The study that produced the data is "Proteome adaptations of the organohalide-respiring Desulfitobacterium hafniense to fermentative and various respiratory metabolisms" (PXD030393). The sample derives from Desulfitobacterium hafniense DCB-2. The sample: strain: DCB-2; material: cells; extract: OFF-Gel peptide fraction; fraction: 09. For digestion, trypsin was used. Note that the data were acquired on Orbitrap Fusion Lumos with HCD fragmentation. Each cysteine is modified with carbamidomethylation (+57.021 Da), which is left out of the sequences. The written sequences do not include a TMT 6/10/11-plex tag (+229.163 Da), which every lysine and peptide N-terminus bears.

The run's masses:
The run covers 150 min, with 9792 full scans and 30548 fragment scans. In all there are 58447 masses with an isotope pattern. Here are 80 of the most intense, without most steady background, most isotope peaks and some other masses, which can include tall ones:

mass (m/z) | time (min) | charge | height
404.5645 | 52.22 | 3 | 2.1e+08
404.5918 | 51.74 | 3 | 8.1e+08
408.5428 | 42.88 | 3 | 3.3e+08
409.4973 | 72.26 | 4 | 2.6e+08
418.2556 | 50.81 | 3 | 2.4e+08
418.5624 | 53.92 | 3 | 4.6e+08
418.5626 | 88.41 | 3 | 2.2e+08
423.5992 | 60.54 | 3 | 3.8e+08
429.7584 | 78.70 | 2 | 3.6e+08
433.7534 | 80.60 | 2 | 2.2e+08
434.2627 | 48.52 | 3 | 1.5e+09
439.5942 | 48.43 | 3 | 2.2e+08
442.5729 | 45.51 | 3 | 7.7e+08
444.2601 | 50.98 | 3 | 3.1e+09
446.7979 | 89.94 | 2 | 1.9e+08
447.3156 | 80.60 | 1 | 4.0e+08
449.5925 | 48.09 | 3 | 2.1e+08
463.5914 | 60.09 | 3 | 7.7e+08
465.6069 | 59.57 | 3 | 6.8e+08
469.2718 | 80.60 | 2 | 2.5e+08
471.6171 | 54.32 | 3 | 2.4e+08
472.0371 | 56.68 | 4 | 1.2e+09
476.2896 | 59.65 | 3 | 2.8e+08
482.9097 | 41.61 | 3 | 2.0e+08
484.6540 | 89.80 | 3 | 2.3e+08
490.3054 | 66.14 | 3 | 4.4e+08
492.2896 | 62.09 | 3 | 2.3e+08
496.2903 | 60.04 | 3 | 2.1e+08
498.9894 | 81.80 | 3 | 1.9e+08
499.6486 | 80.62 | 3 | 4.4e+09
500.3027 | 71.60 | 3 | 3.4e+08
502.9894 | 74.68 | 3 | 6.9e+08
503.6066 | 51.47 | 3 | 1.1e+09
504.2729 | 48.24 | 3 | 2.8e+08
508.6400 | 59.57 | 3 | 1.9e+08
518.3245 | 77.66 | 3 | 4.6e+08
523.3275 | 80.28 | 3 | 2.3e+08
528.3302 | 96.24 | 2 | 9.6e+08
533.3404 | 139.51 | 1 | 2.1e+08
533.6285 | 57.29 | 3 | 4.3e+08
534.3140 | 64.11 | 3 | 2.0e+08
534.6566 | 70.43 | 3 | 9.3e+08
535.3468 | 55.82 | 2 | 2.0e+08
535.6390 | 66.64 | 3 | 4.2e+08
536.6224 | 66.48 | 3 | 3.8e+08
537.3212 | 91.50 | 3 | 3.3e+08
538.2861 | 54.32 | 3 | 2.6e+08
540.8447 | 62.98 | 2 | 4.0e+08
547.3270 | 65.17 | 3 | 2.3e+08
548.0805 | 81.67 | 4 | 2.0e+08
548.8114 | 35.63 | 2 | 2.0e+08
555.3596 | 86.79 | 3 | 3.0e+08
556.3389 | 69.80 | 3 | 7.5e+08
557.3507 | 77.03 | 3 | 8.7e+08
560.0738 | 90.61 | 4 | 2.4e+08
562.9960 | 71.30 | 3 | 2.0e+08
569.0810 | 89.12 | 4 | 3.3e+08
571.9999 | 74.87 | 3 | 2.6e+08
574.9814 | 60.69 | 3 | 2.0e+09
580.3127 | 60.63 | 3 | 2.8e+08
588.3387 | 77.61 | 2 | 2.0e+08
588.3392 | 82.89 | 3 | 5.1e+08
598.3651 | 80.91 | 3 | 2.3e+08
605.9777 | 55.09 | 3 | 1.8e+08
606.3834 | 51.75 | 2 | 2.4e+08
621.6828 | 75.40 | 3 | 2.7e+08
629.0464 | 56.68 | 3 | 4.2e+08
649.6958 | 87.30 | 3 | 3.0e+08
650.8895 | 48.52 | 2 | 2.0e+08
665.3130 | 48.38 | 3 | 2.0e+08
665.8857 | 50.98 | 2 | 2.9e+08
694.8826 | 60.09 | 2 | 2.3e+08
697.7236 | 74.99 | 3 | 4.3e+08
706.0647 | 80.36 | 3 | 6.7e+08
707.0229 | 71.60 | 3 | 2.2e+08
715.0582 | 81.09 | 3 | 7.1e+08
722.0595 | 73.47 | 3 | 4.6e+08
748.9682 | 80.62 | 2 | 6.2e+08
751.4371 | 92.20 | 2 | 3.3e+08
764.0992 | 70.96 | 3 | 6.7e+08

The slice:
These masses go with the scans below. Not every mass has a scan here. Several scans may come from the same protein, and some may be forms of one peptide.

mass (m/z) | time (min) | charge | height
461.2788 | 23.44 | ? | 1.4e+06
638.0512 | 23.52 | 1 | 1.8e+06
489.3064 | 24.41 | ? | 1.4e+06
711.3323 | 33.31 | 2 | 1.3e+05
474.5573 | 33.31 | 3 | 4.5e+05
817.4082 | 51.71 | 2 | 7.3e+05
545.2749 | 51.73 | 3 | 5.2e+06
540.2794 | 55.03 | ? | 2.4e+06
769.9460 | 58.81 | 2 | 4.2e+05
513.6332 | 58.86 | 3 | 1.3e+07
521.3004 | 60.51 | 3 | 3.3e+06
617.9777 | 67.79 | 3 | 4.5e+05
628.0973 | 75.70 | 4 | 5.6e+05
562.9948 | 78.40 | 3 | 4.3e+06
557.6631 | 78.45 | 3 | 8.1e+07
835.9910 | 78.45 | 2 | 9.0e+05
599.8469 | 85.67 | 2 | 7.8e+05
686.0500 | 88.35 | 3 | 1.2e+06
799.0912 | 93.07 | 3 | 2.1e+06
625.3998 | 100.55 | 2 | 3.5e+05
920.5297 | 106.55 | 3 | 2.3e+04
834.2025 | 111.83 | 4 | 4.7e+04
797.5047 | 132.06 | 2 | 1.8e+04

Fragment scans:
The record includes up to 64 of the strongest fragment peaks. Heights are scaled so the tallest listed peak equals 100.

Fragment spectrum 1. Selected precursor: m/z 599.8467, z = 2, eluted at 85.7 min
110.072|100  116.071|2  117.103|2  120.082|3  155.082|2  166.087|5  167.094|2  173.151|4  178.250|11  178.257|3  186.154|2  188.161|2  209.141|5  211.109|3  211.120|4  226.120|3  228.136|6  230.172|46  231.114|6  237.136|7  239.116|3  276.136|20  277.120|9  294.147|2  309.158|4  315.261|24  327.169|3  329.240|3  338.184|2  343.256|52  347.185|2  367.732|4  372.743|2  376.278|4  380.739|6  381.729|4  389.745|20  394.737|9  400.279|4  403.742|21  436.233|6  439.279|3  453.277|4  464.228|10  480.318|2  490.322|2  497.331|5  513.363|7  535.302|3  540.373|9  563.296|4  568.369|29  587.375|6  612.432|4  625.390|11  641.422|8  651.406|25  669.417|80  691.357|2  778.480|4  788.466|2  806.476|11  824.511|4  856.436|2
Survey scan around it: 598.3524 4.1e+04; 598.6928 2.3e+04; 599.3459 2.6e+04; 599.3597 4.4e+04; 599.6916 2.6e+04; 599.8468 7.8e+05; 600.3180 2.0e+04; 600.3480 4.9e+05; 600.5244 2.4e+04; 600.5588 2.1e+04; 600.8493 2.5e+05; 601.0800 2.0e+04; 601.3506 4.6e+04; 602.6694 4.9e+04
Interpretation: IPGATHVQF - secure
From: Carbon monoxide dehydrogenase (Dhaf_3792, B8FRP8)
Assigned peaks:
110.072|100(H immonium)  116.071|2(?)  117.103|2(?)  120.082|3(F immonium)  155.082|2(int(PG))  166.087|5(y1)  167.094|2(?)  173.151|4(?)  178.250|11(?)  178.257|3(?)  186.154|2(?)  188.161|2(?)  209.141|5(int(HV-CO))  211.109|3(?)  211.120|4(int(TH-CO))  226.120|3(int(PGA))  228.136|6(int(VQ))  230.172|46(cleaved tag)  231.114|6(?)  237.136|7(int(HV))  239.116|3(int(TH))  276.136|20(y2-H2O)  277.120|9(y2-NH3)  294.147|2(y2)  309.158|4(?)  315.261|24(a1)  327.169|3(int(PGAT))  329.240|3(?)  338.184|2(int(THV))  343.256|52(b1)  347.185|2(?)  367.732|4(?)  372.743|2(?)  376.278|4(?)  380.739|6(?)  381.729|4(?)  389.745|20(?)  394.737|9(b6-H2O²⁺)  400.279|4(?)  403.742|21(b6²⁺)  436.233|6(?)  439.279|3(?)  453.277|4(b7²⁺)  464.228|10(int(PGATH))  480.318|2(?)  490.322|2(?)  497.331|5(b3)  513.363|7(?)  535.302|3(?)  540.373|9(a4)  563.296|4(int(PGATHV))  568.369|29(b4)  587.375|6(?)  612.432|4(?)  625.390|11(?)  641.422|8(a5)  651.406|25(b5-H2O)  669.417|80(b5)  691.357|2(?)  778.480|4(a6)  788.466|2(b6-H2O)  806.476|11(b6)  824.511|4(?)  856.436|2(y8)

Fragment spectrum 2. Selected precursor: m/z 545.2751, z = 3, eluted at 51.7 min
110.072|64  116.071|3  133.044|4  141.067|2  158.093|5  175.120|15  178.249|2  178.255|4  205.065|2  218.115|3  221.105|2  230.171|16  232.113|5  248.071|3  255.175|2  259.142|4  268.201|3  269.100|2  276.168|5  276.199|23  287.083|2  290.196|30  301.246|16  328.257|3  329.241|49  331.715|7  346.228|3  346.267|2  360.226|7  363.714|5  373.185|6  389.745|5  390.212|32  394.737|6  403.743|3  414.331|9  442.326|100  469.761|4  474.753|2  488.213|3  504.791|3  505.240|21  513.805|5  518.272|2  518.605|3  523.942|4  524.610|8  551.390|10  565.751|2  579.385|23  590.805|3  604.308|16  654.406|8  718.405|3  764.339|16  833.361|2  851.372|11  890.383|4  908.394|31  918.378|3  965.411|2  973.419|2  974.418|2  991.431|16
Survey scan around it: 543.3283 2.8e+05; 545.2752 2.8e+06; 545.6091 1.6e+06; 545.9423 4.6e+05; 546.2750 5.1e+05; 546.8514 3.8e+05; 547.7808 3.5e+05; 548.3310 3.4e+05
Interpretation: VLHM[+15.9949]GSCVDNTR - secure
From: Carbon monoxide dehydrogenase (Dhaf_3792, B8FRP8)
Assigned peaks:
110.072|64(H immonium)  116.071|3(?)  133.044|4(C(cam) immonium)  141.067|2(?)  158.093|5(y1-NH3)  175.120|15(y1)  178.249|2(?)  178.255|4(?)  205.065|2(int(M[+15.9949]G))  218.115|3(?)  221.105|2(?)  230.171|16(cleaved tag)  232.113|5(?)  248.071|3(int(SC))  255.175|2(?)  259.142|4(y2-NH3)  268.201|3(?)  269.100|2(?)  276.168|5(y2)  276.199|23(?)  287.083|2(?)  290.196|30(b3²⁺)  301.246|16(a1)  328.257|3(?)  329.241|49(b1)  331.715|7(?)  346.228|3(?)  346.267|2(?)  360.226|7(?)  363.714|5(b4²⁺)  373.185|6(y3-NH3)  389.745|5(?)  390.212|32(y3)  394.737|6(?)  403.743|3(?)  414.331|9(a2)  442.326|100(b2)  469.761|4(?)  474.753|2(?)  488.213|3(y4-NH3)  504.791|3(?)  505.240|21(y4)  513.805|5(?)  518.272|2(?)  518.605|3(?)  523.942|4(prec-CH4SO³⁺)  524.610|8(?)  551.390|10(a3)  565.751|2(?)  579.385|23(b3)  590.805|3(?)  604.308|16(y5)  654.406|8(?)  718.405|3(?)  764.339|16(y6)  833.361|2(y7-H2O)  851.372|11(y7)  890.383|4(y8-H2O)  908.394|31(y8)  918.378|3(?)  965.411|2(?)  973.419|2(?)  974.418|2(?)  991.431|16(y9-CH4SO)

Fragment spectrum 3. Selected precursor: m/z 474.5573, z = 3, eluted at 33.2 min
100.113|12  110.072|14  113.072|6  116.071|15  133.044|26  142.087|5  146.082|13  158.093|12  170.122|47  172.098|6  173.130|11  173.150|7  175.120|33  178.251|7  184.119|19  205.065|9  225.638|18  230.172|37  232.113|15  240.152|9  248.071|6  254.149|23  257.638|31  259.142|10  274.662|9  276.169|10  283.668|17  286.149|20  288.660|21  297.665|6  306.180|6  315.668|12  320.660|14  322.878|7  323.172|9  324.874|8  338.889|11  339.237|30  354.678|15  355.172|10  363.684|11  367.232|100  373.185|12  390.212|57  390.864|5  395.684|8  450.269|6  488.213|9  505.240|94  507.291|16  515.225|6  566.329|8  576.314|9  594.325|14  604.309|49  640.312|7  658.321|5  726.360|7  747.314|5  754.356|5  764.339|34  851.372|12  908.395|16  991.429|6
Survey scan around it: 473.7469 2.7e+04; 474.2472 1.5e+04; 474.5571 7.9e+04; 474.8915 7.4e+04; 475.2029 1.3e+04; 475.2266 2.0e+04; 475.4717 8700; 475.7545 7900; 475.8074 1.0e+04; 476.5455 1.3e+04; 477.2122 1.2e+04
Compared with scan 2, the neutral mass is about 212.15 Da lighter. The peaks in common include that scan's y1, y2, y3, y4, y5, y6, y7 and y8. Moved by the same mass, divided by the ion's charge: scan 2's b3 to 367.23 (b1 here), b3²⁺ to 184.12 (b1²⁺ here), b4²⁺ to 257.64 (b2²⁺ here).
Interpretation: HM[+15.9949]GSCVDNTR - secure
From: Carbon monoxide dehydrogenase (Dhaf_3792, B8FRP8)
Assigned peaks:
100.113|12(?)  110.072|14(H immonium)  113.072|6(?)  116.071|15(?)  133.044|26(C(cam) immonium)  142.087|5(?)  146.082|13(?)  158.093|12(y1-NH3)  170.122|47(?)  172.098|6(?)  173.130|11(?)  173.150|7(?)  175.120|33(y1)  178.251|7(?)  184.119|19(b1²⁺)  205.065|9(int(M[+15.9949]G))  225.638|18(?)  230.172|37(cleaved tag)  232.113|15(?)  240.152|9(?)  248.071|6(int(SC))  254.149|23(?)  257.638|31(b2²⁺)  259.142|10(y2-NH3)  274.662|9(?)  276.169|10(y2)  283.668|17(?)  286.149|20(b3²⁺)  288.660|21(?)  297.665|6(?)  306.180|6(?)  315.668|12(?)  320.660|14(b4-H2O²⁺)  322.878|7(?)  323.172|9(?)  324.874|8(?)  338.889|11(?)  339.237|30(a1)  354.678|15(?)  355.172|10(?)  363.684|11(?)  367.232|100(b1)  373.185|12(y3-NH3)  390.212|57(y3)  390.864|5(?)  395.684|8(?)  450.269|6(b2-CH4SO)  488.213|9(y4-NH3)  505.240|94(y4)  507.291|16(b3-CH4SO)  515.225|6(?)  566.329|8(?)  576.314|9(?)  594.325|14(b4-CH4SO)  604.309|49(y5)  640.312|7(b4-H2O)  658.321|5(b4)  726.360|7(?)  747.314|5(y6-NH3)  754.356|5(b5-CH4SO)  764.339|34(y6)  851.372|12(y7)  908.395|16(y8)  991.429|6(y9-CH4SO)

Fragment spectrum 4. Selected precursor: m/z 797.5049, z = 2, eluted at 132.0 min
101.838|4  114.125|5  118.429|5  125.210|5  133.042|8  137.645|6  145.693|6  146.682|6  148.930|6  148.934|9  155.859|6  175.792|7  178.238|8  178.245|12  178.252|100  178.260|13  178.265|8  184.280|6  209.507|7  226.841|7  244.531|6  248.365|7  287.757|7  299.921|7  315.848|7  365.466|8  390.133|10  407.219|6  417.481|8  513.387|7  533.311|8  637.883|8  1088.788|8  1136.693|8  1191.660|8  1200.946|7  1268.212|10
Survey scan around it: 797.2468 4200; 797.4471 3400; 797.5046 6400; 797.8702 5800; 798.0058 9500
Interpretation: unassigned

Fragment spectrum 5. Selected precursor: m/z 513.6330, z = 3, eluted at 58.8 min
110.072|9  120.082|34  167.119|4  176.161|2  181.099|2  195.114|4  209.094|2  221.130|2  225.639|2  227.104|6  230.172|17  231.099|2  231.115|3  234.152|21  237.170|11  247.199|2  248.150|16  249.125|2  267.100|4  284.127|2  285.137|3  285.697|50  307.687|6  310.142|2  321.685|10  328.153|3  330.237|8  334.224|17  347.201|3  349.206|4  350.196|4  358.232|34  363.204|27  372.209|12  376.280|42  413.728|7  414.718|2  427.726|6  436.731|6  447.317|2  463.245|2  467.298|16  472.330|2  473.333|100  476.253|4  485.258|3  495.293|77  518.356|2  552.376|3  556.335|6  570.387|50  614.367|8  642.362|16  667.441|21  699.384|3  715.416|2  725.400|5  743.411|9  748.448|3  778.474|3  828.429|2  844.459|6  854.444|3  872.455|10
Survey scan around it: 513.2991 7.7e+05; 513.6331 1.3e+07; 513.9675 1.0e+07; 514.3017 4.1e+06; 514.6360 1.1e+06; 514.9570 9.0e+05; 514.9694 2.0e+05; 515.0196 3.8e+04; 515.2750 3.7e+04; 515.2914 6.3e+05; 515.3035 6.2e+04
Interpretation: QHFTEPPPK - secure
From: DNA topoisomerase 1 (topA, B8FRH3)
Assigned peaks:
110.072|9(H immonium)  120.082|34(F immonium)  167.119|4(int(PP-CO))  176.161|2(?)  181.099|2(?)  195.114|4(int(PP))  209.094|2(int(EP-H2O))  221.130|2(int(FT-CO))  225.639|2(?)  227.104|6(int(EP))  230.172|17(cleaved tag)  231.099|2(int(TE))  231.115|3(int(FT-H2O))  234.152|21(?)  237.170|11(y2²⁺)  247.199|2(?)  248.150|16(b2²⁺)  249.125|2(int(FT))  267.100|4(?)  284.127|2(?)  285.137|3(int(HF))  285.697|50(y3²⁺)  307.687|6(?)  310.142|2(int(TEP-H2O))  321.685|10(b3²⁺)  328.153|3(int(TEP))  330.237|8(a1)  334.224|17(y4²⁺)  347.201|3(?)  349.206|4(?)  350.196|4(?)  358.232|34(b1)  363.204|27(b4-H2O²⁺)  372.209|12(b4²⁺)  376.280|42(y1)  413.728|7(?)  414.718|2(?)  427.726|6(b5-H2O²⁺)  436.731|6(b5²⁺)  447.317|2(?)  463.245|2(?)  467.298|16(a2)  472.330|2(?)  473.333|100(y2)  476.253|4(b6-H2O²⁺)  485.258|3(b6²⁺)  495.293|77(b2)  518.356|2(?)  552.376|3(y3-H2O)  556.335|6(?)  570.387|50(y3)  614.367|8(a3)  642.362|16(b3)  667.441|21(y4)  699.384|3(?)  715.416|2(a4)  725.400|5(b4-H2O)  743.411|9(b4)  748.448|3(?)  778.474|3(y5-H2O)  828.429|2(?)  844.459|6(a5)  854.444|3(b5-H2O)  872.455|10(b5)

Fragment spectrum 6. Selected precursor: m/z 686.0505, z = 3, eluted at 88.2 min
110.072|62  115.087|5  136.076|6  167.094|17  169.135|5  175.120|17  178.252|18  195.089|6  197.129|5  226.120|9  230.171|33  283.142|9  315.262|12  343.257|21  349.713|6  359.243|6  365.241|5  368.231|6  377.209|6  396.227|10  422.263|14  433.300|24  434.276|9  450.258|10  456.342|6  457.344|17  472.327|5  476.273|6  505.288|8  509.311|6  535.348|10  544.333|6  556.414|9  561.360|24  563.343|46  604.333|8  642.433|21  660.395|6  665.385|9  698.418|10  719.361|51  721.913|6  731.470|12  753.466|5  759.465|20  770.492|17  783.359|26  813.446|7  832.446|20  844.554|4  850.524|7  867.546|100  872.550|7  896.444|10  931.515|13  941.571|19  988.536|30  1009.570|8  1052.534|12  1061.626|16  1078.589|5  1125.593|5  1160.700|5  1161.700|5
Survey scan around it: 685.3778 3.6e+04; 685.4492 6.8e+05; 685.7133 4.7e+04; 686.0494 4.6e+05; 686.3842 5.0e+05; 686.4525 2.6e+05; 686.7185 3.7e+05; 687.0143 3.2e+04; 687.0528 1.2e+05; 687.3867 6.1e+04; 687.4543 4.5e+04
Interpretation: M[+15.9949]YQDIVGHPQGLILAR - secure
From: Molybdopterin oxidoreductase (Dhaf_2648, B8FW62)
Assigned peaks:
110.072|62(H immonium)  115.087|5(?)  136.076|6(Y immonium)  167.094|17(?)  169.135|5(?)  175.120|17(y1)  178.252|18(?)  195.089|6(?)  197.129|5(?)  226.120|9(?)  230.171|33(cleaved tag)  283.142|9(int(PQG))  315.262|12(?)  343.257|21(?)  349.713|6(?)  359.243|6(y3)  365.241|5(?)  368.231|6(?)  377.209|6(b1)  396.227|10(int(PQGL))  422.263|14(?)  433.300|24(?)  434.276|9(y8²⁺)  450.258|10(?)  456.342|6(?)  457.344|17(?)  472.327|5(y4)  476.273|6(b2-CH4SO)  505.288|8(?)  509.311|6(int(PQGLI))  535.348|10(?)  544.333|6(?)  556.414|9(?)  561.360|24(?)  563.343|46(?)  604.333|8(b3-CH4SO)  642.433|21(y6)  660.395|6(?)  665.385|9(?)  698.418|10(?)  719.361|51(b4-CH4SO)  721.913|6(?)  731.470|12(?)  753.466|5(y7-NH3)  759.465|20(?)  770.492|17(y7)  783.359|26(b4)  813.446|7(?)  832.446|20(b5-CH4SO)  844.554|4(?)  850.524|7(y8-NH3)  867.546|100(y8)  872.550|7(?)  896.444|10(b5)  931.515|13(b6-CH4SO)  941.571|19(?)  988.536|30(b7-CH4SO)  1009.570|8(?)  1052.534|12(b7)  1061.626|16(y10)  1078.589|5(?)  1125.593|5(b8-CH4SO)  1160.700|5(y11)  1161.700|5(y11 iso1)

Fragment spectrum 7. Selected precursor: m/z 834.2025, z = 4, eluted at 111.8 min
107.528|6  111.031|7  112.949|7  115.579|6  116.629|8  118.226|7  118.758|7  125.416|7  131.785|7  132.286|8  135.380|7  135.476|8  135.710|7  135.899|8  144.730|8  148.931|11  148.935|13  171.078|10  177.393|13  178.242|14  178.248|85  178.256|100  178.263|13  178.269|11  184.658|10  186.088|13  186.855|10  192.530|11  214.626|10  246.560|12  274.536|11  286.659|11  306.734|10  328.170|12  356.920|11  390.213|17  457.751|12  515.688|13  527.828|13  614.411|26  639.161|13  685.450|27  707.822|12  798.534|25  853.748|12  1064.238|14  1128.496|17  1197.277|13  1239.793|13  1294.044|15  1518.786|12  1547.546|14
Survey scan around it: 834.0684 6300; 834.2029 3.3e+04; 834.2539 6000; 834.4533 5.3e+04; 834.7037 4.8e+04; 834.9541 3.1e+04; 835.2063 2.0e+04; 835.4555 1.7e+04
Interpretation: AVLTAIGQANGLNGPLPLVLHM[+15.9949]GSCVDNTR - uncertain
From: Carbon monoxide dehydrogenase (Dhaf_3792, B8FRP8), if the peptide is right
Assigned peaks:
107.528|6(?)  111.031|7(?)  112.949|7(?)  115.579|6(?)  116.629|8(?)  118.226|7(?)  118.758|7(?)  125.416|7(?)  131.785|7(?)  132.286|8(?)  135.380|7(?)  135.476|8(?)  135.710|7(?)  135.899|8(?)  144.730|8(?)  148.931|11(?)  148.935|13(?)  171.078|10(?)  177.393|13(?)  178.242|14(?)  178.248|85(?)  178.256|100(?)  178.263|13(?)  178.269|11(?)  184.658|10(?)  186.088|13(?)  186.855|10(?)  192.530|11(?)  214.626|10(?)  246.560|12(?)  274.536|11(?)  286.659|11(?)  306.734|10(?)  328.170|12(?)  356.920|11(?)  390.213|17(y3)  457.751|12(?)  515.688|13(?)  527.828|13(?)  614.411|26(b4)  639.161|13(?)  685.450|27(b5)  707.822|12(?)  798.534|25(b6)  853.748|12(?)  1064.238|14(?)  1128.496|17(?)  1197.277|13(?)  1239.793|13(?)  1294.044|15(?)  1518.786|12(?)  1547.546|14(?)

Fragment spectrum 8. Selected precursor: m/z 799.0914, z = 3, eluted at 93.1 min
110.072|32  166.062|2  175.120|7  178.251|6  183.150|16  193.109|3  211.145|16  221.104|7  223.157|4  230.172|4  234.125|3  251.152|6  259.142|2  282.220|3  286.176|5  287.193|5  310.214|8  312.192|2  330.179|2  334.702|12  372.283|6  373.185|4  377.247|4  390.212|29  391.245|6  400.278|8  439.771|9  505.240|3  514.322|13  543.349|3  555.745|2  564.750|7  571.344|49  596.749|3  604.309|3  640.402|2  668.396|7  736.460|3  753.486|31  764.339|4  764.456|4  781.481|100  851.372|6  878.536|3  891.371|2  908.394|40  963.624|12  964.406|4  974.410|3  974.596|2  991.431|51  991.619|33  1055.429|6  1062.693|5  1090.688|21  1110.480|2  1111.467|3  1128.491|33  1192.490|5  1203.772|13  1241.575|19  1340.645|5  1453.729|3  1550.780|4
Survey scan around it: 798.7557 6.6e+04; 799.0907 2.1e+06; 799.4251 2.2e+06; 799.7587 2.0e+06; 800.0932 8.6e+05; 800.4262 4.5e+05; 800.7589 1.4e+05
Relative to scan 2, the neutral mass is about 761.45 Da heavier. Shared peaks include scan 2's y1, y3, y4, y5, y6, y7 and y8. Moved by the same mass: that scan's b1 to 1090.69 (b9 here), b2 to 1203.77 (b10 here).
Interpretation: GLNGPLPLVLHM[+15.9949]GSCVDNTR - secure
From: Carbon monoxide dehydrogenase (Dhaf_3792, B8FRP8)
Assigned peaks:
110.072|32(H immonium)  166.062|2(?)  175.120|7(y1)  178.251|6(?)  183.150|16(int(PL-CO))  193.109|3(?)  211.145|16(int(PL))  221.104|7(?)  223.157|4(int(LH-CO))  230.172|4(cleaved tag)  234.125|3(?)  251.152|6(int(LH))  259.142|2(y2-NH3)  282.220|3(?)  286.176|5(?)  287.193|5(b1)  310.214|8(int(PLV))  312.192|2(?)  330.179|2(?)  334.702|12(?)  372.283|6(a2)  373.185|4(y3-NH3)  377.247|4(?)  390.212|29(y3)  391.245|6(?)  400.278|8(b2)  439.771|9(?)  505.240|3(y4)  514.322|13(b3)  543.349|3(a4)  555.745|2(?)  564.750|7(y10-CH4SO²⁺)  571.344|49(b4)  596.749|3(y10²⁺)  604.309|3(y5)  640.402|2(a5)  668.396|7(b5)  736.460|3(?)  753.486|31(a6)  764.339|4(y6)  764.456|4(b6-NH3)  781.481|100(b6)  851.372|6(y7)  878.536|3(b7)  891.371|2(y8-NH3)  908.394|40(y8)  963.624|12(a8)  964.406|4(?)  974.410|3(?)  974.596|2(b8-NH3)  991.431|51(y9-CH4SO)  991.619|33(b8)  1055.429|6(y9)  1062.693|5(a9)  1090.688|21(b9)  1110.480|2(?)  1111.467|3(?)  1128.491|33(y10-CH4SO)  1192.490|5(y10)  1203.772|13(b10)  1241.575|19(y11-CH4SO)  1340.645|5(y12-CH4SO)  1453.729|3(y13-CH4SO)  1550.780|4(y14-CH4SO)

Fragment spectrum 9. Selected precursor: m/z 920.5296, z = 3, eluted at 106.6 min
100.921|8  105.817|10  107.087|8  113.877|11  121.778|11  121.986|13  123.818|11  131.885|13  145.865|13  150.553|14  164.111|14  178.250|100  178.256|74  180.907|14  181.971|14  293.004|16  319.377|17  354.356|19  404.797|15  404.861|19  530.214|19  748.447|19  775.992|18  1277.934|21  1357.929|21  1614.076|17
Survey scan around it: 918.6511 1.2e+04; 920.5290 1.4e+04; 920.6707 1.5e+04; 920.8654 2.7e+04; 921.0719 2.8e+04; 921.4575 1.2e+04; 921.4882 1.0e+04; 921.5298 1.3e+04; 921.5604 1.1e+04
Interpretation: unknown

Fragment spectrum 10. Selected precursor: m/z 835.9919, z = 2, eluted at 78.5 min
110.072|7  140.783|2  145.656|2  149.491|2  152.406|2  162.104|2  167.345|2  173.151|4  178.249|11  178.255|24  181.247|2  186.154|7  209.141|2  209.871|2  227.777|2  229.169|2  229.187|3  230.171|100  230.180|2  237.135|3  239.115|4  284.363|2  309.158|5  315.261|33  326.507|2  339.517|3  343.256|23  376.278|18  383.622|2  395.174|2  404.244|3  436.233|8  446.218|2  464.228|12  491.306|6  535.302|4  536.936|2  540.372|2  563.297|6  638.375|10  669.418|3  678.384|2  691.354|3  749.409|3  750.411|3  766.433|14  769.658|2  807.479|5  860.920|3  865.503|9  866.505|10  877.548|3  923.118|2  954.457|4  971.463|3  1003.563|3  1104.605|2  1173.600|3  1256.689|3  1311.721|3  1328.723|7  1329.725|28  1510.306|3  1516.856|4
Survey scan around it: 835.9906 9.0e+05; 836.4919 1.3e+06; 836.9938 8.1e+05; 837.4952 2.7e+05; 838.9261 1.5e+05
Compared with scan 1, the neutral mass is about 472.29 Da heavier. The peaks in common include that scan's b1 and b5. Moved by the same mass: scan 1's y1 to 638.38 (y3 here), y2 to 766.43 (y4 here), y8 to 1328.72 (y10 here).
Interpretation: IPGATHVQFDK - secure
From: Carbon monoxide dehydrogenase (Dhaf_3792, B8FRP8)
Assigned peaks:
110.072|7(H immonium)  140.783|2(?)  145.656|2(?)  149.491|2(?)  152.406|2(?)  162.104|2(?)  167.345|2(?)  173.151|4(?)  178.249|11(?)  178.255|24(?)  181.247|2(?)  186.154|7(?)  209.141|2(?)  209.871|2(?)  227.777|2(?)  229.169|2(?)  229.187|3(?)  230.171|100(cleaved tag)  230.180|2(?)  237.135|3(?)  239.115|4(?)  284.363|2(?)  309.158|5(?)  315.261|33(a1)  326.507|2(?)  339.517|3(?)  343.256|23(b1)  376.278|18(y1)  383.622|2(?)  395.174|2(?)  404.244|3(?)  436.233|8(?)  446.218|2(?)  464.228|12(int(PGATH))  491.306|6(y2)  535.302|4(?)  536.936|2(?)  540.372|2(?)  563.297|6(int(PGATHV))  638.375|10(y3)  669.418|3(b5)  678.384|2(?)  691.354|3(?)  749.409|3(y4-NH3)  750.411|3(?)  766.433|14(y4)  769.658|2(?)  807.479|5(?)  860.920|3(?)  865.503|9(y5)  866.505|10(y5 iso1)  877.548|3(?)  923.118|2(?)  954.457|4(?)  971.463|3(?)  1003.563|3(?)  1104.605|2(?)  1173.600|3(?)  1256.689|3(?)  1311.721|3(?)  1328.723|7(y10)  1329.725|28(?)  1510.306|3(?)  1516.856|4(?)

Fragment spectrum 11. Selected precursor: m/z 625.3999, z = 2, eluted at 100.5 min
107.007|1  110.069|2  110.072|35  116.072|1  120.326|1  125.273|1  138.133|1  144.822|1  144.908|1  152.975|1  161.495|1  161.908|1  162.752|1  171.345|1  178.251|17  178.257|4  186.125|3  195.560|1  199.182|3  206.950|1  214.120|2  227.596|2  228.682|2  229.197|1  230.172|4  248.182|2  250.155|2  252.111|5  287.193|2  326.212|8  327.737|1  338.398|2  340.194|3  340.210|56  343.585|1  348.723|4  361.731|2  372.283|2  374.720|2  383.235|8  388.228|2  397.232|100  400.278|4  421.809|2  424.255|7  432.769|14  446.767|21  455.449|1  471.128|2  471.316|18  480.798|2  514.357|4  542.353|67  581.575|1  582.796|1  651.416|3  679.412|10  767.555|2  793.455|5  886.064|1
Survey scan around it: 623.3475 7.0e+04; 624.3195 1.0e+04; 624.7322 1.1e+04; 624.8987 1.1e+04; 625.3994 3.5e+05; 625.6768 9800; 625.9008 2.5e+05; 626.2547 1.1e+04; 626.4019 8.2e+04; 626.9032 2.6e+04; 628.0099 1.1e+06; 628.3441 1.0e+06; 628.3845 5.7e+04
Interpretation: GLAAHNVLLL - probable
From: Carbon monoxide dehydrogenase (Dhaf_3792, B8FRP8)
Assigned peaks:
107.007|1(?)  110.069|2(?)  110.072|35(H immonium)  116.072|1(?)  120.326|1(?)  125.273|1(?)  138.133|1(?)  144.822|1(?)  144.908|1(?)  152.975|1(?)  161.495|1(?)  161.908|1(?)  162.752|1(?)  171.345|1(?)  178.251|17(?)  178.257|4(?)  186.125|3(int(NV-CO))  195.560|1(?)  199.182|3(?)  206.950|1(?)  214.120|2(int(NV))  227.596|2(?)  228.682|2(?)  229.197|1(?)  230.172|4(cleaved tag)  248.182|2(?)  250.155|2(?)  252.111|5(int(HN))  287.193|2(b1)  326.212|8(?)  327.737|1(?)  338.398|2(?)  340.194|3(?)  340.210|56(b5²⁺)  343.585|1(?)  348.723|4(?)  361.731|2(?)  372.283|2(a2)  374.720|2(?)  383.235|8(?)  388.228|2(b6-H2O²⁺)  397.232|100(b6²⁺)  400.278|4(b2)  421.809|2(?)  424.255|7(?)  432.769|14(?)  446.767|21(b7²⁺)  455.449|1(?)  471.128|2(?)  471.316|18(b3)  480.798|2(?)  514.357|4(a4)  542.353|67(b4)  581.575|1(?)  582.796|1(?)  651.416|3(a5)  679.412|10(b5)  767.555|2(?)  793.455|5(b6)  886.064|1(?)

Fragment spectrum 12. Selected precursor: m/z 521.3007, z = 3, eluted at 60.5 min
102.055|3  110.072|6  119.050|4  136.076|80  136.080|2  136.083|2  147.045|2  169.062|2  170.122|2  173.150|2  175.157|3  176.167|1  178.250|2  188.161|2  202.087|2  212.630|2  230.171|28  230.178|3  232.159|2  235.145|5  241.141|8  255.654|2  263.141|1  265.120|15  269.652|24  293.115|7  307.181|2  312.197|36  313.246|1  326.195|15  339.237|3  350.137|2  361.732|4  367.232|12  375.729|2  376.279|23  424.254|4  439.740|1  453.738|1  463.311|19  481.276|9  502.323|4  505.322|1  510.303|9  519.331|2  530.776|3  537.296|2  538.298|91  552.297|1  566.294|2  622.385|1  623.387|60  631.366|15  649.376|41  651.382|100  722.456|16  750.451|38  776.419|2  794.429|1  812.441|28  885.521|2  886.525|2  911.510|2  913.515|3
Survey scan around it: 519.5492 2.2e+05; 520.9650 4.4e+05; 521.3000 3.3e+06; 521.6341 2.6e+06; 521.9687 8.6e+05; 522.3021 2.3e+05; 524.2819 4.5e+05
Interpretation: HGGGLVYEGSK - secure
From: Molybdopterin oxidoreductase (Dhaf_2648, B8FW62)
Assigned peaks:
102.055|3(E immonium)  110.072|6(H immonium)  119.050|4(?)  136.076|80(Y immonium)  136.080|2(?)  136.083|2(?)  147.045|2(?)  169.062|2(?)  170.122|2(?)  173.150|2(?)  175.157|3(?)  176.167|1(?)  178.250|2(?)  188.161|2(?)  202.087|2(?)  212.630|2(b2²⁺)  230.171|28(cleaved tag)  230.178|3(?)  232.159|2(y2²⁺)  235.145|5(int(VY-CO))  241.141|8(b3²⁺)  255.654|2(?)  263.141|1(int(VY))  265.120|15(int(YE-CO))  269.652|24(b4²⁺)  293.115|7(int(YE))  307.181|2(?)  312.197|36(?)  313.246|1(?)  326.195|15(b5²⁺)  339.237|3(a1)  350.137|2(int(YEG))  361.732|4(?)  367.232|12(b1)  375.729|2(b6²⁺)  376.279|23(y1)  424.254|4(b2)  439.740|1(?)  453.738|1(?)  463.311|19(y2)  481.276|9(b3)  502.323|4(y3-H2O)  505.322|1(?)  510.303|9(a4)  519.331|2(?)  530.776|3(?)  537.296|2(?)  538.298|91(b4)  552.297|1(?)  566.294|2(?)  622.385|1(?)  623.387|60(a5)  631.366|15(y4-H2O)  649.376|41(y4)  651.382|100(b5)  722.456|16(a6)  750.451|38(b6)  776.419|2(?)  794.429|1(y5-H2O)  812.441|28(y5)  885.521|2(a7)  886.525|2(a7 iso1)  911.510|2(y6)  913.515|3(b7)

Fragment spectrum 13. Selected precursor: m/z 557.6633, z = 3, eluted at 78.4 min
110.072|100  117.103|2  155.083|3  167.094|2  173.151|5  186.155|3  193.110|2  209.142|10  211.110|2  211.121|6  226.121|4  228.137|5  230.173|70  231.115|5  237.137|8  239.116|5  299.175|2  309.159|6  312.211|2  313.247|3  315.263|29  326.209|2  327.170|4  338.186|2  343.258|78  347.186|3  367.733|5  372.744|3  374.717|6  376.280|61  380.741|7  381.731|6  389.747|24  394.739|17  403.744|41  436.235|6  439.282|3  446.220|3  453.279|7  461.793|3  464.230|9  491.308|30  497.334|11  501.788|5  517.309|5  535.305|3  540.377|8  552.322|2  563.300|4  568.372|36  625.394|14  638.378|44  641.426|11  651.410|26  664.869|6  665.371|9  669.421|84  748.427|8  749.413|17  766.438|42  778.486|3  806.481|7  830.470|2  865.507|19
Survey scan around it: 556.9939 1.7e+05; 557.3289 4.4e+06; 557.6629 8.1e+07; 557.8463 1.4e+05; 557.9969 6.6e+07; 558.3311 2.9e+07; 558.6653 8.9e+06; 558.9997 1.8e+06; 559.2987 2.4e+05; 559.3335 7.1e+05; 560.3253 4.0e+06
The same neutral mass as scan 10, at another charge and at about the same time. The peaks in common include scan 10's b1, b5, y1, y2, y3, y4 and y5.
Interpretation: IPGATHVQFDK - secure
From: Carbon monoxide dehydrogenase (Dhaf_3792, B8FRP8)
Assigned peaks:
110.072|100(H immonium)  117.103|2(?)  155.083|3(int(PG))  167.094|2(?)  173.151|5(?)  186.155|3(?)  193.110|2(?)  209.142|10(int(HV-CO))  211.110|2(?)  211.121|6(int(TH-CO))  226.121|4(int(PGA))  228.137|5(int(VQ))  230.173|70(cleaved tag)  231.115|5(?)  237.137|8(int(HV))  239.116|5(int(TH))  299.175|2(?)  309.159|6(?)  312.211|2(?)  313.247|3(?)  315.263|29(a1)  326.209|2(?)  327.170|4(int(PGAT))  338.186|2(int(THV))  343.258|78(b1)  347.186|3(?)  367.733|5(?)  372.744|3(?)  374.717|6(y4-H2O²⁺)  376.280|61(y1)  380.741|7(?)  381.731|6(?)  389.747|24(?)  394.739|17(b6-H2O²⁺)  403.744|41(b6²⁺)  436.235|6(?)  439.282|3(?)  446.220|3(?)  453.279|7(b7²⁺)  461.793|3(?)  464.230|9(int(PGATH))  491.308|30(y2)  497.334|11(b3)  501.788|5(y6²⁺)  517.309|5(b8²⁺)  535.305|3(?)  540.377|8(a4)  552.322|2(?)  563.300|4(int(PGATHV))  568.372|36(b4)  625.394|14(?)  638.378|44(y3)  641.426|11(a5)  651.410|26(b5-H2O)  664.869|6(y10²⁺)  665.371|9(y10²⁺ iso1)  669.421|84(b5)  748.427|8(y4-H2O)  749.413|17(y4-NH3)  766.438|42(y4)  778.486|3(a6)  806.481|7(b6)  830.470|2(?)  865.507|19(y5)

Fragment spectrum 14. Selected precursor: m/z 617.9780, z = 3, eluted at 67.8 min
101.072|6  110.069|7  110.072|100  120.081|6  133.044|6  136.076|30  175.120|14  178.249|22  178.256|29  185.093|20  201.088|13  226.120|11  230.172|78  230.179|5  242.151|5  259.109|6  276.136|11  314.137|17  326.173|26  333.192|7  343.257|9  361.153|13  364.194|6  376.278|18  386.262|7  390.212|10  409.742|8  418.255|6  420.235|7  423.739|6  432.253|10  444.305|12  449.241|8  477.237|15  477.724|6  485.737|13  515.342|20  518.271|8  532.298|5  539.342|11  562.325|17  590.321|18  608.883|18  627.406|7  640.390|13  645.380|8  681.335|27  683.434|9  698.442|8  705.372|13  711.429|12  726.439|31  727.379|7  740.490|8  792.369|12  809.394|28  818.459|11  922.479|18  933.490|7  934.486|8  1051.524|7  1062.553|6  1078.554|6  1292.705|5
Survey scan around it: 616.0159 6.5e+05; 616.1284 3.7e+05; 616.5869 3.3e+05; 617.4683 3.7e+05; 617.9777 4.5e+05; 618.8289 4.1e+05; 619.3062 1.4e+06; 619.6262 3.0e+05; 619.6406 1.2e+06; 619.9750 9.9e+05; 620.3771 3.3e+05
Interpretation: SCIHQDLGIYM[+15.9949]NR - probable
From: Molybdopterin oxidoreductase (Dhaf_2648, B8FW62)
Assigned peaks:
101.072|6(Q immonium)  110.069|7(?)  110.072|100(H immonium)  120.081|6(?)  133.044|6(C(cam) immonium)  136.076|30(Y immonium)  175.120|14(y1)  178.249|22(?)  178.256|29(?)  185.093|20(?)  201.088|13(?)  226.120|11(?)  230.172|78(cleaved tag)  230.179|5(?)  242.151|5(?)  259.109|6(?)  276.136|11(?)  314.137|17(?)  326.173|26(?)  333.192|7(?)  343.257|9(?)  361.153|13(?)  364.194|6(b4²⁺)  376.278|18(?)  386.262|7(?)  390.212|10(?)  409.742|8(?)  418.255|6(?)  420.235|7(?)  423.739|6(?)  432.253|10(?)  444.305|12(?)  449.241|8(a2)  477.237|15(b2)  477.724|6(?)  485.737|13(b6²⁺)  515.342|20(?)  518.271|8(?)  532.298|5(?)  539.342|11(?)  562.325|17(a3)  590.321|18(b3)  608.883|18(?)  627.406|7(?)  640.390|13(?)  645.380|8(?)  681.335|27(?)  683.434|9(?)  698.442|8(?)  705.372|13(y6-CH4SO)  711.429|12(?)  726.439|31(?)  727.379|7(b4)  740.490|8(?)  792.369|12(?)  809.394|28(?)  818.459|11(y7-CH4SO)  922.479|18(?)  933.490|7(y8-CH4SO)  934.486|8(?)  1051.524|7(?)  1062.553|6(?)  1078.554|6(?)  1292.705|5(?)

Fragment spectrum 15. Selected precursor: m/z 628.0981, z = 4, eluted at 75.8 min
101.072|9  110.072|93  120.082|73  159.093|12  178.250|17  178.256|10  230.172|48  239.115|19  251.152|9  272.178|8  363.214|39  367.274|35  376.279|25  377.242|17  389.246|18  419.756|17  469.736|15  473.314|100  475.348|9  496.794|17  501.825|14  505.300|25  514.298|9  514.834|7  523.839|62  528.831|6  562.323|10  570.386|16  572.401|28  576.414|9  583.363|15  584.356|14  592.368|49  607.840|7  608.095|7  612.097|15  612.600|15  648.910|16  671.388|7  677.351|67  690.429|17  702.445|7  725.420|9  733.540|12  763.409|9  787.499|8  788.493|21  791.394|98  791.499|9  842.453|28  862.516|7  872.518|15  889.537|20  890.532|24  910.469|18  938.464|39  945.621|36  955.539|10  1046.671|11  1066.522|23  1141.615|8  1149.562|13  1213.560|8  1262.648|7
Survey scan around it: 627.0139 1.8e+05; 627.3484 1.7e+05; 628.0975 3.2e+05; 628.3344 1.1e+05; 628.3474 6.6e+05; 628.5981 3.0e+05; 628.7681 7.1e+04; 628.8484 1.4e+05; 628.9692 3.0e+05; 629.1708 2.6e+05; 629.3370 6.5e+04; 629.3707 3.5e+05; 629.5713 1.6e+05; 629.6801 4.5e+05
Interpretation: FQGDNFQM[+15.9949]LHTPDKK - secure
From: Molybdopterin oxidoreductase (Dhaf_2648, B8FW62)
Assigned peaks:
101.072|9(Q immonium)  110.072|93(H immonium)  120.082|73(F immonium)  159.093|12(?)  178.250|17(?)  178.256|10(?)  230.172|48(cleaved tag)  239.115|19(int(HT))  251.152|9(int(LH))  272.178|8(?)  363.214|39(?)  367.274|35(y2²⁺)  376.279|25(y1)  377.242|17(b1)  389.246|18(?)  419.756|17(?)  469.736|15(?)  473.314|100(y4²⁺)  475.348|9(?)  496.794|17(?)  501.825|14(?)  505.300|25(b2)  514.298|9(?)  514.834|7(y5-H2O²⁺)  523.839|62(y5²⁺)  528.831|6(?)  562.323|10(b3)  570.386|16(?)  572.401|28(?)  576.414|9(?)  583.363|15(y6-H2O²⁺)  584.356|14(?)  592.368|49(y6²⁺)  607.840|7(?)  608.095|7(?)  612.097|15(prec-CH4SO⁴⁺)  612.600|15(?)  648.910|16(y7²⁺)  671.388|7(?)  677.351|67(b4)  690.429|17(?)  702.445|7(?)  725.420|9(?)  733.540|12(y2)  763.409|9(?)  787.499|8(?)  788.493|21(?)  791.394|98(b5)  791.499|9(?)  842.453|28(?)  862.516|7(?)  872.518|15(?)  889.537|20(?)  890.532|24(?)  910.469|18(a6)  938.464|39(b6)  945.621|36(y4)  955.539|10(?)  1046.671|11(y5)  1066.522|23(b7)  1141.615|8(?)  1149.562|13(b8-CH4SO)  1213.560|8(b8)  1262.648|7(b9-CH4SO)

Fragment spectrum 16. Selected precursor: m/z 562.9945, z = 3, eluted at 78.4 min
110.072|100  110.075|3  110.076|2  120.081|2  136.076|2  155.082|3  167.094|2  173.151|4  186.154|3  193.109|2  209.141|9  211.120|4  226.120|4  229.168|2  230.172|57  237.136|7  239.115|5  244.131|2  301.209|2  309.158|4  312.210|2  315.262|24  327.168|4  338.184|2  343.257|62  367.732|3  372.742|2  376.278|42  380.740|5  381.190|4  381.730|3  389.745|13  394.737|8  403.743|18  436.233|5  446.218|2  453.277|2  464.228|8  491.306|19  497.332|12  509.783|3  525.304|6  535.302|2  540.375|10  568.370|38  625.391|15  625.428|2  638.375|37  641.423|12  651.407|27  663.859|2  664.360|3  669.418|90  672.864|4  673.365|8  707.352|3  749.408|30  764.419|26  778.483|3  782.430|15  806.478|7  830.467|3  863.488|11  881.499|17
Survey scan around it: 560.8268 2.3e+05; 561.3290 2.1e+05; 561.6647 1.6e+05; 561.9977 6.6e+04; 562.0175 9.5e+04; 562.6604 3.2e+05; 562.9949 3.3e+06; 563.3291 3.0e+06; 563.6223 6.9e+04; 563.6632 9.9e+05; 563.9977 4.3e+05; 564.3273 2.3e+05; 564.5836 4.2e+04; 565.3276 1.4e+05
Interpretation: no reliable match

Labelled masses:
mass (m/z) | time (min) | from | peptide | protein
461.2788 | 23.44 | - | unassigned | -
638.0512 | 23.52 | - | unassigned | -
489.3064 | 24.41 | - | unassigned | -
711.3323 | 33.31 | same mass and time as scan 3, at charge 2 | HM[+15.9949]GSCVDNTR | Carbon monoxide dehydrogenase (B8FRP8)
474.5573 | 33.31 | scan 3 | HM[+15.9949]GSCVDNTR | Carbon monoxide dehydrogenase (B8FRP8)
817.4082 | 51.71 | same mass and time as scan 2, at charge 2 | VLHM[+15.9949]GSCVDNTR | Carbon monoxide dehydrogenase (B8FRP8)
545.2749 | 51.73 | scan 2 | VLHM[+15.9949]GSCVDNTR | Carbon monoxide dehydrogenase (B8FRP8)
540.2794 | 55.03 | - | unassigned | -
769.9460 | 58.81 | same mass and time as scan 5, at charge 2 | QHFTEPPPK | topA
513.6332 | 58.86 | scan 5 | QHFTEPPPK | topA
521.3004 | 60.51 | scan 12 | HGGGLVYEGSK | Molybdopterin oxidoreductase (B8FW62)
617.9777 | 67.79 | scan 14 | SCIHQDLGIYM[+15.9949]NR | Molybdopterin oxidoreductase (B8FW62)
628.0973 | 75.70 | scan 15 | FQGDNFQM[+15.9949]LHTPDKK | Molybdopterin oxidoreductase (B8FW62)
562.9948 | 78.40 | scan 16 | unassigned | -
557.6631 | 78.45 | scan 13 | IPGATHVQFDK | Carbon monoxide dehydrogenase (B8FRP8)
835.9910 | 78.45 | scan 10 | IPGATHVQFDK | Carbon monoxide dehydrogenase (B8FRP8)
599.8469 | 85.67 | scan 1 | IPGATHVQF | Carbon monoxide dehydrogenase (B8FRP8)
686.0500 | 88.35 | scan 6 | M[+15.9949]YQDIVGHPQGLILAR | Molybdopterin oxidoreductase (B8FW62)
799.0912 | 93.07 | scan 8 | GLNGPLPLVLHM[+15.9949]GSCVDNTR | Carbon monoxide dehydrogenase (B8FRP8)
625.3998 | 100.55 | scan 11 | GLAAHNVLLL | Carbon monoxide dehydrogenase (B8FRP8)
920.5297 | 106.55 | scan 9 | unassigned | -
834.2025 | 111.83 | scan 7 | AVLTAIGQANGLNGPLPLVLHM[+15.9949]GSCVDNTR (only a guess) | Carbon monoxide dehydrogenase (B8FRP8), if the peptide is right
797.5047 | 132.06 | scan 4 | unassigned | -

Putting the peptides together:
- Scans 1, 2, 3, 8, 10, 11 and 13: 6 peptides of Carbon monoxide dehydrogenase (Dhaf_3792, B8FRP8). These scans cover residues 359-369, 464-473 and 513-532 of its 635 residues. Scan 7 may belong here too.
- Scans 6, 12, 14 and 15: 4 peptides of Molybdopterin oxidoreductase (Dhaf_2648, B8FW62). These scans cover residues 288-300, 565-595 and 703-713 of its 747 residues.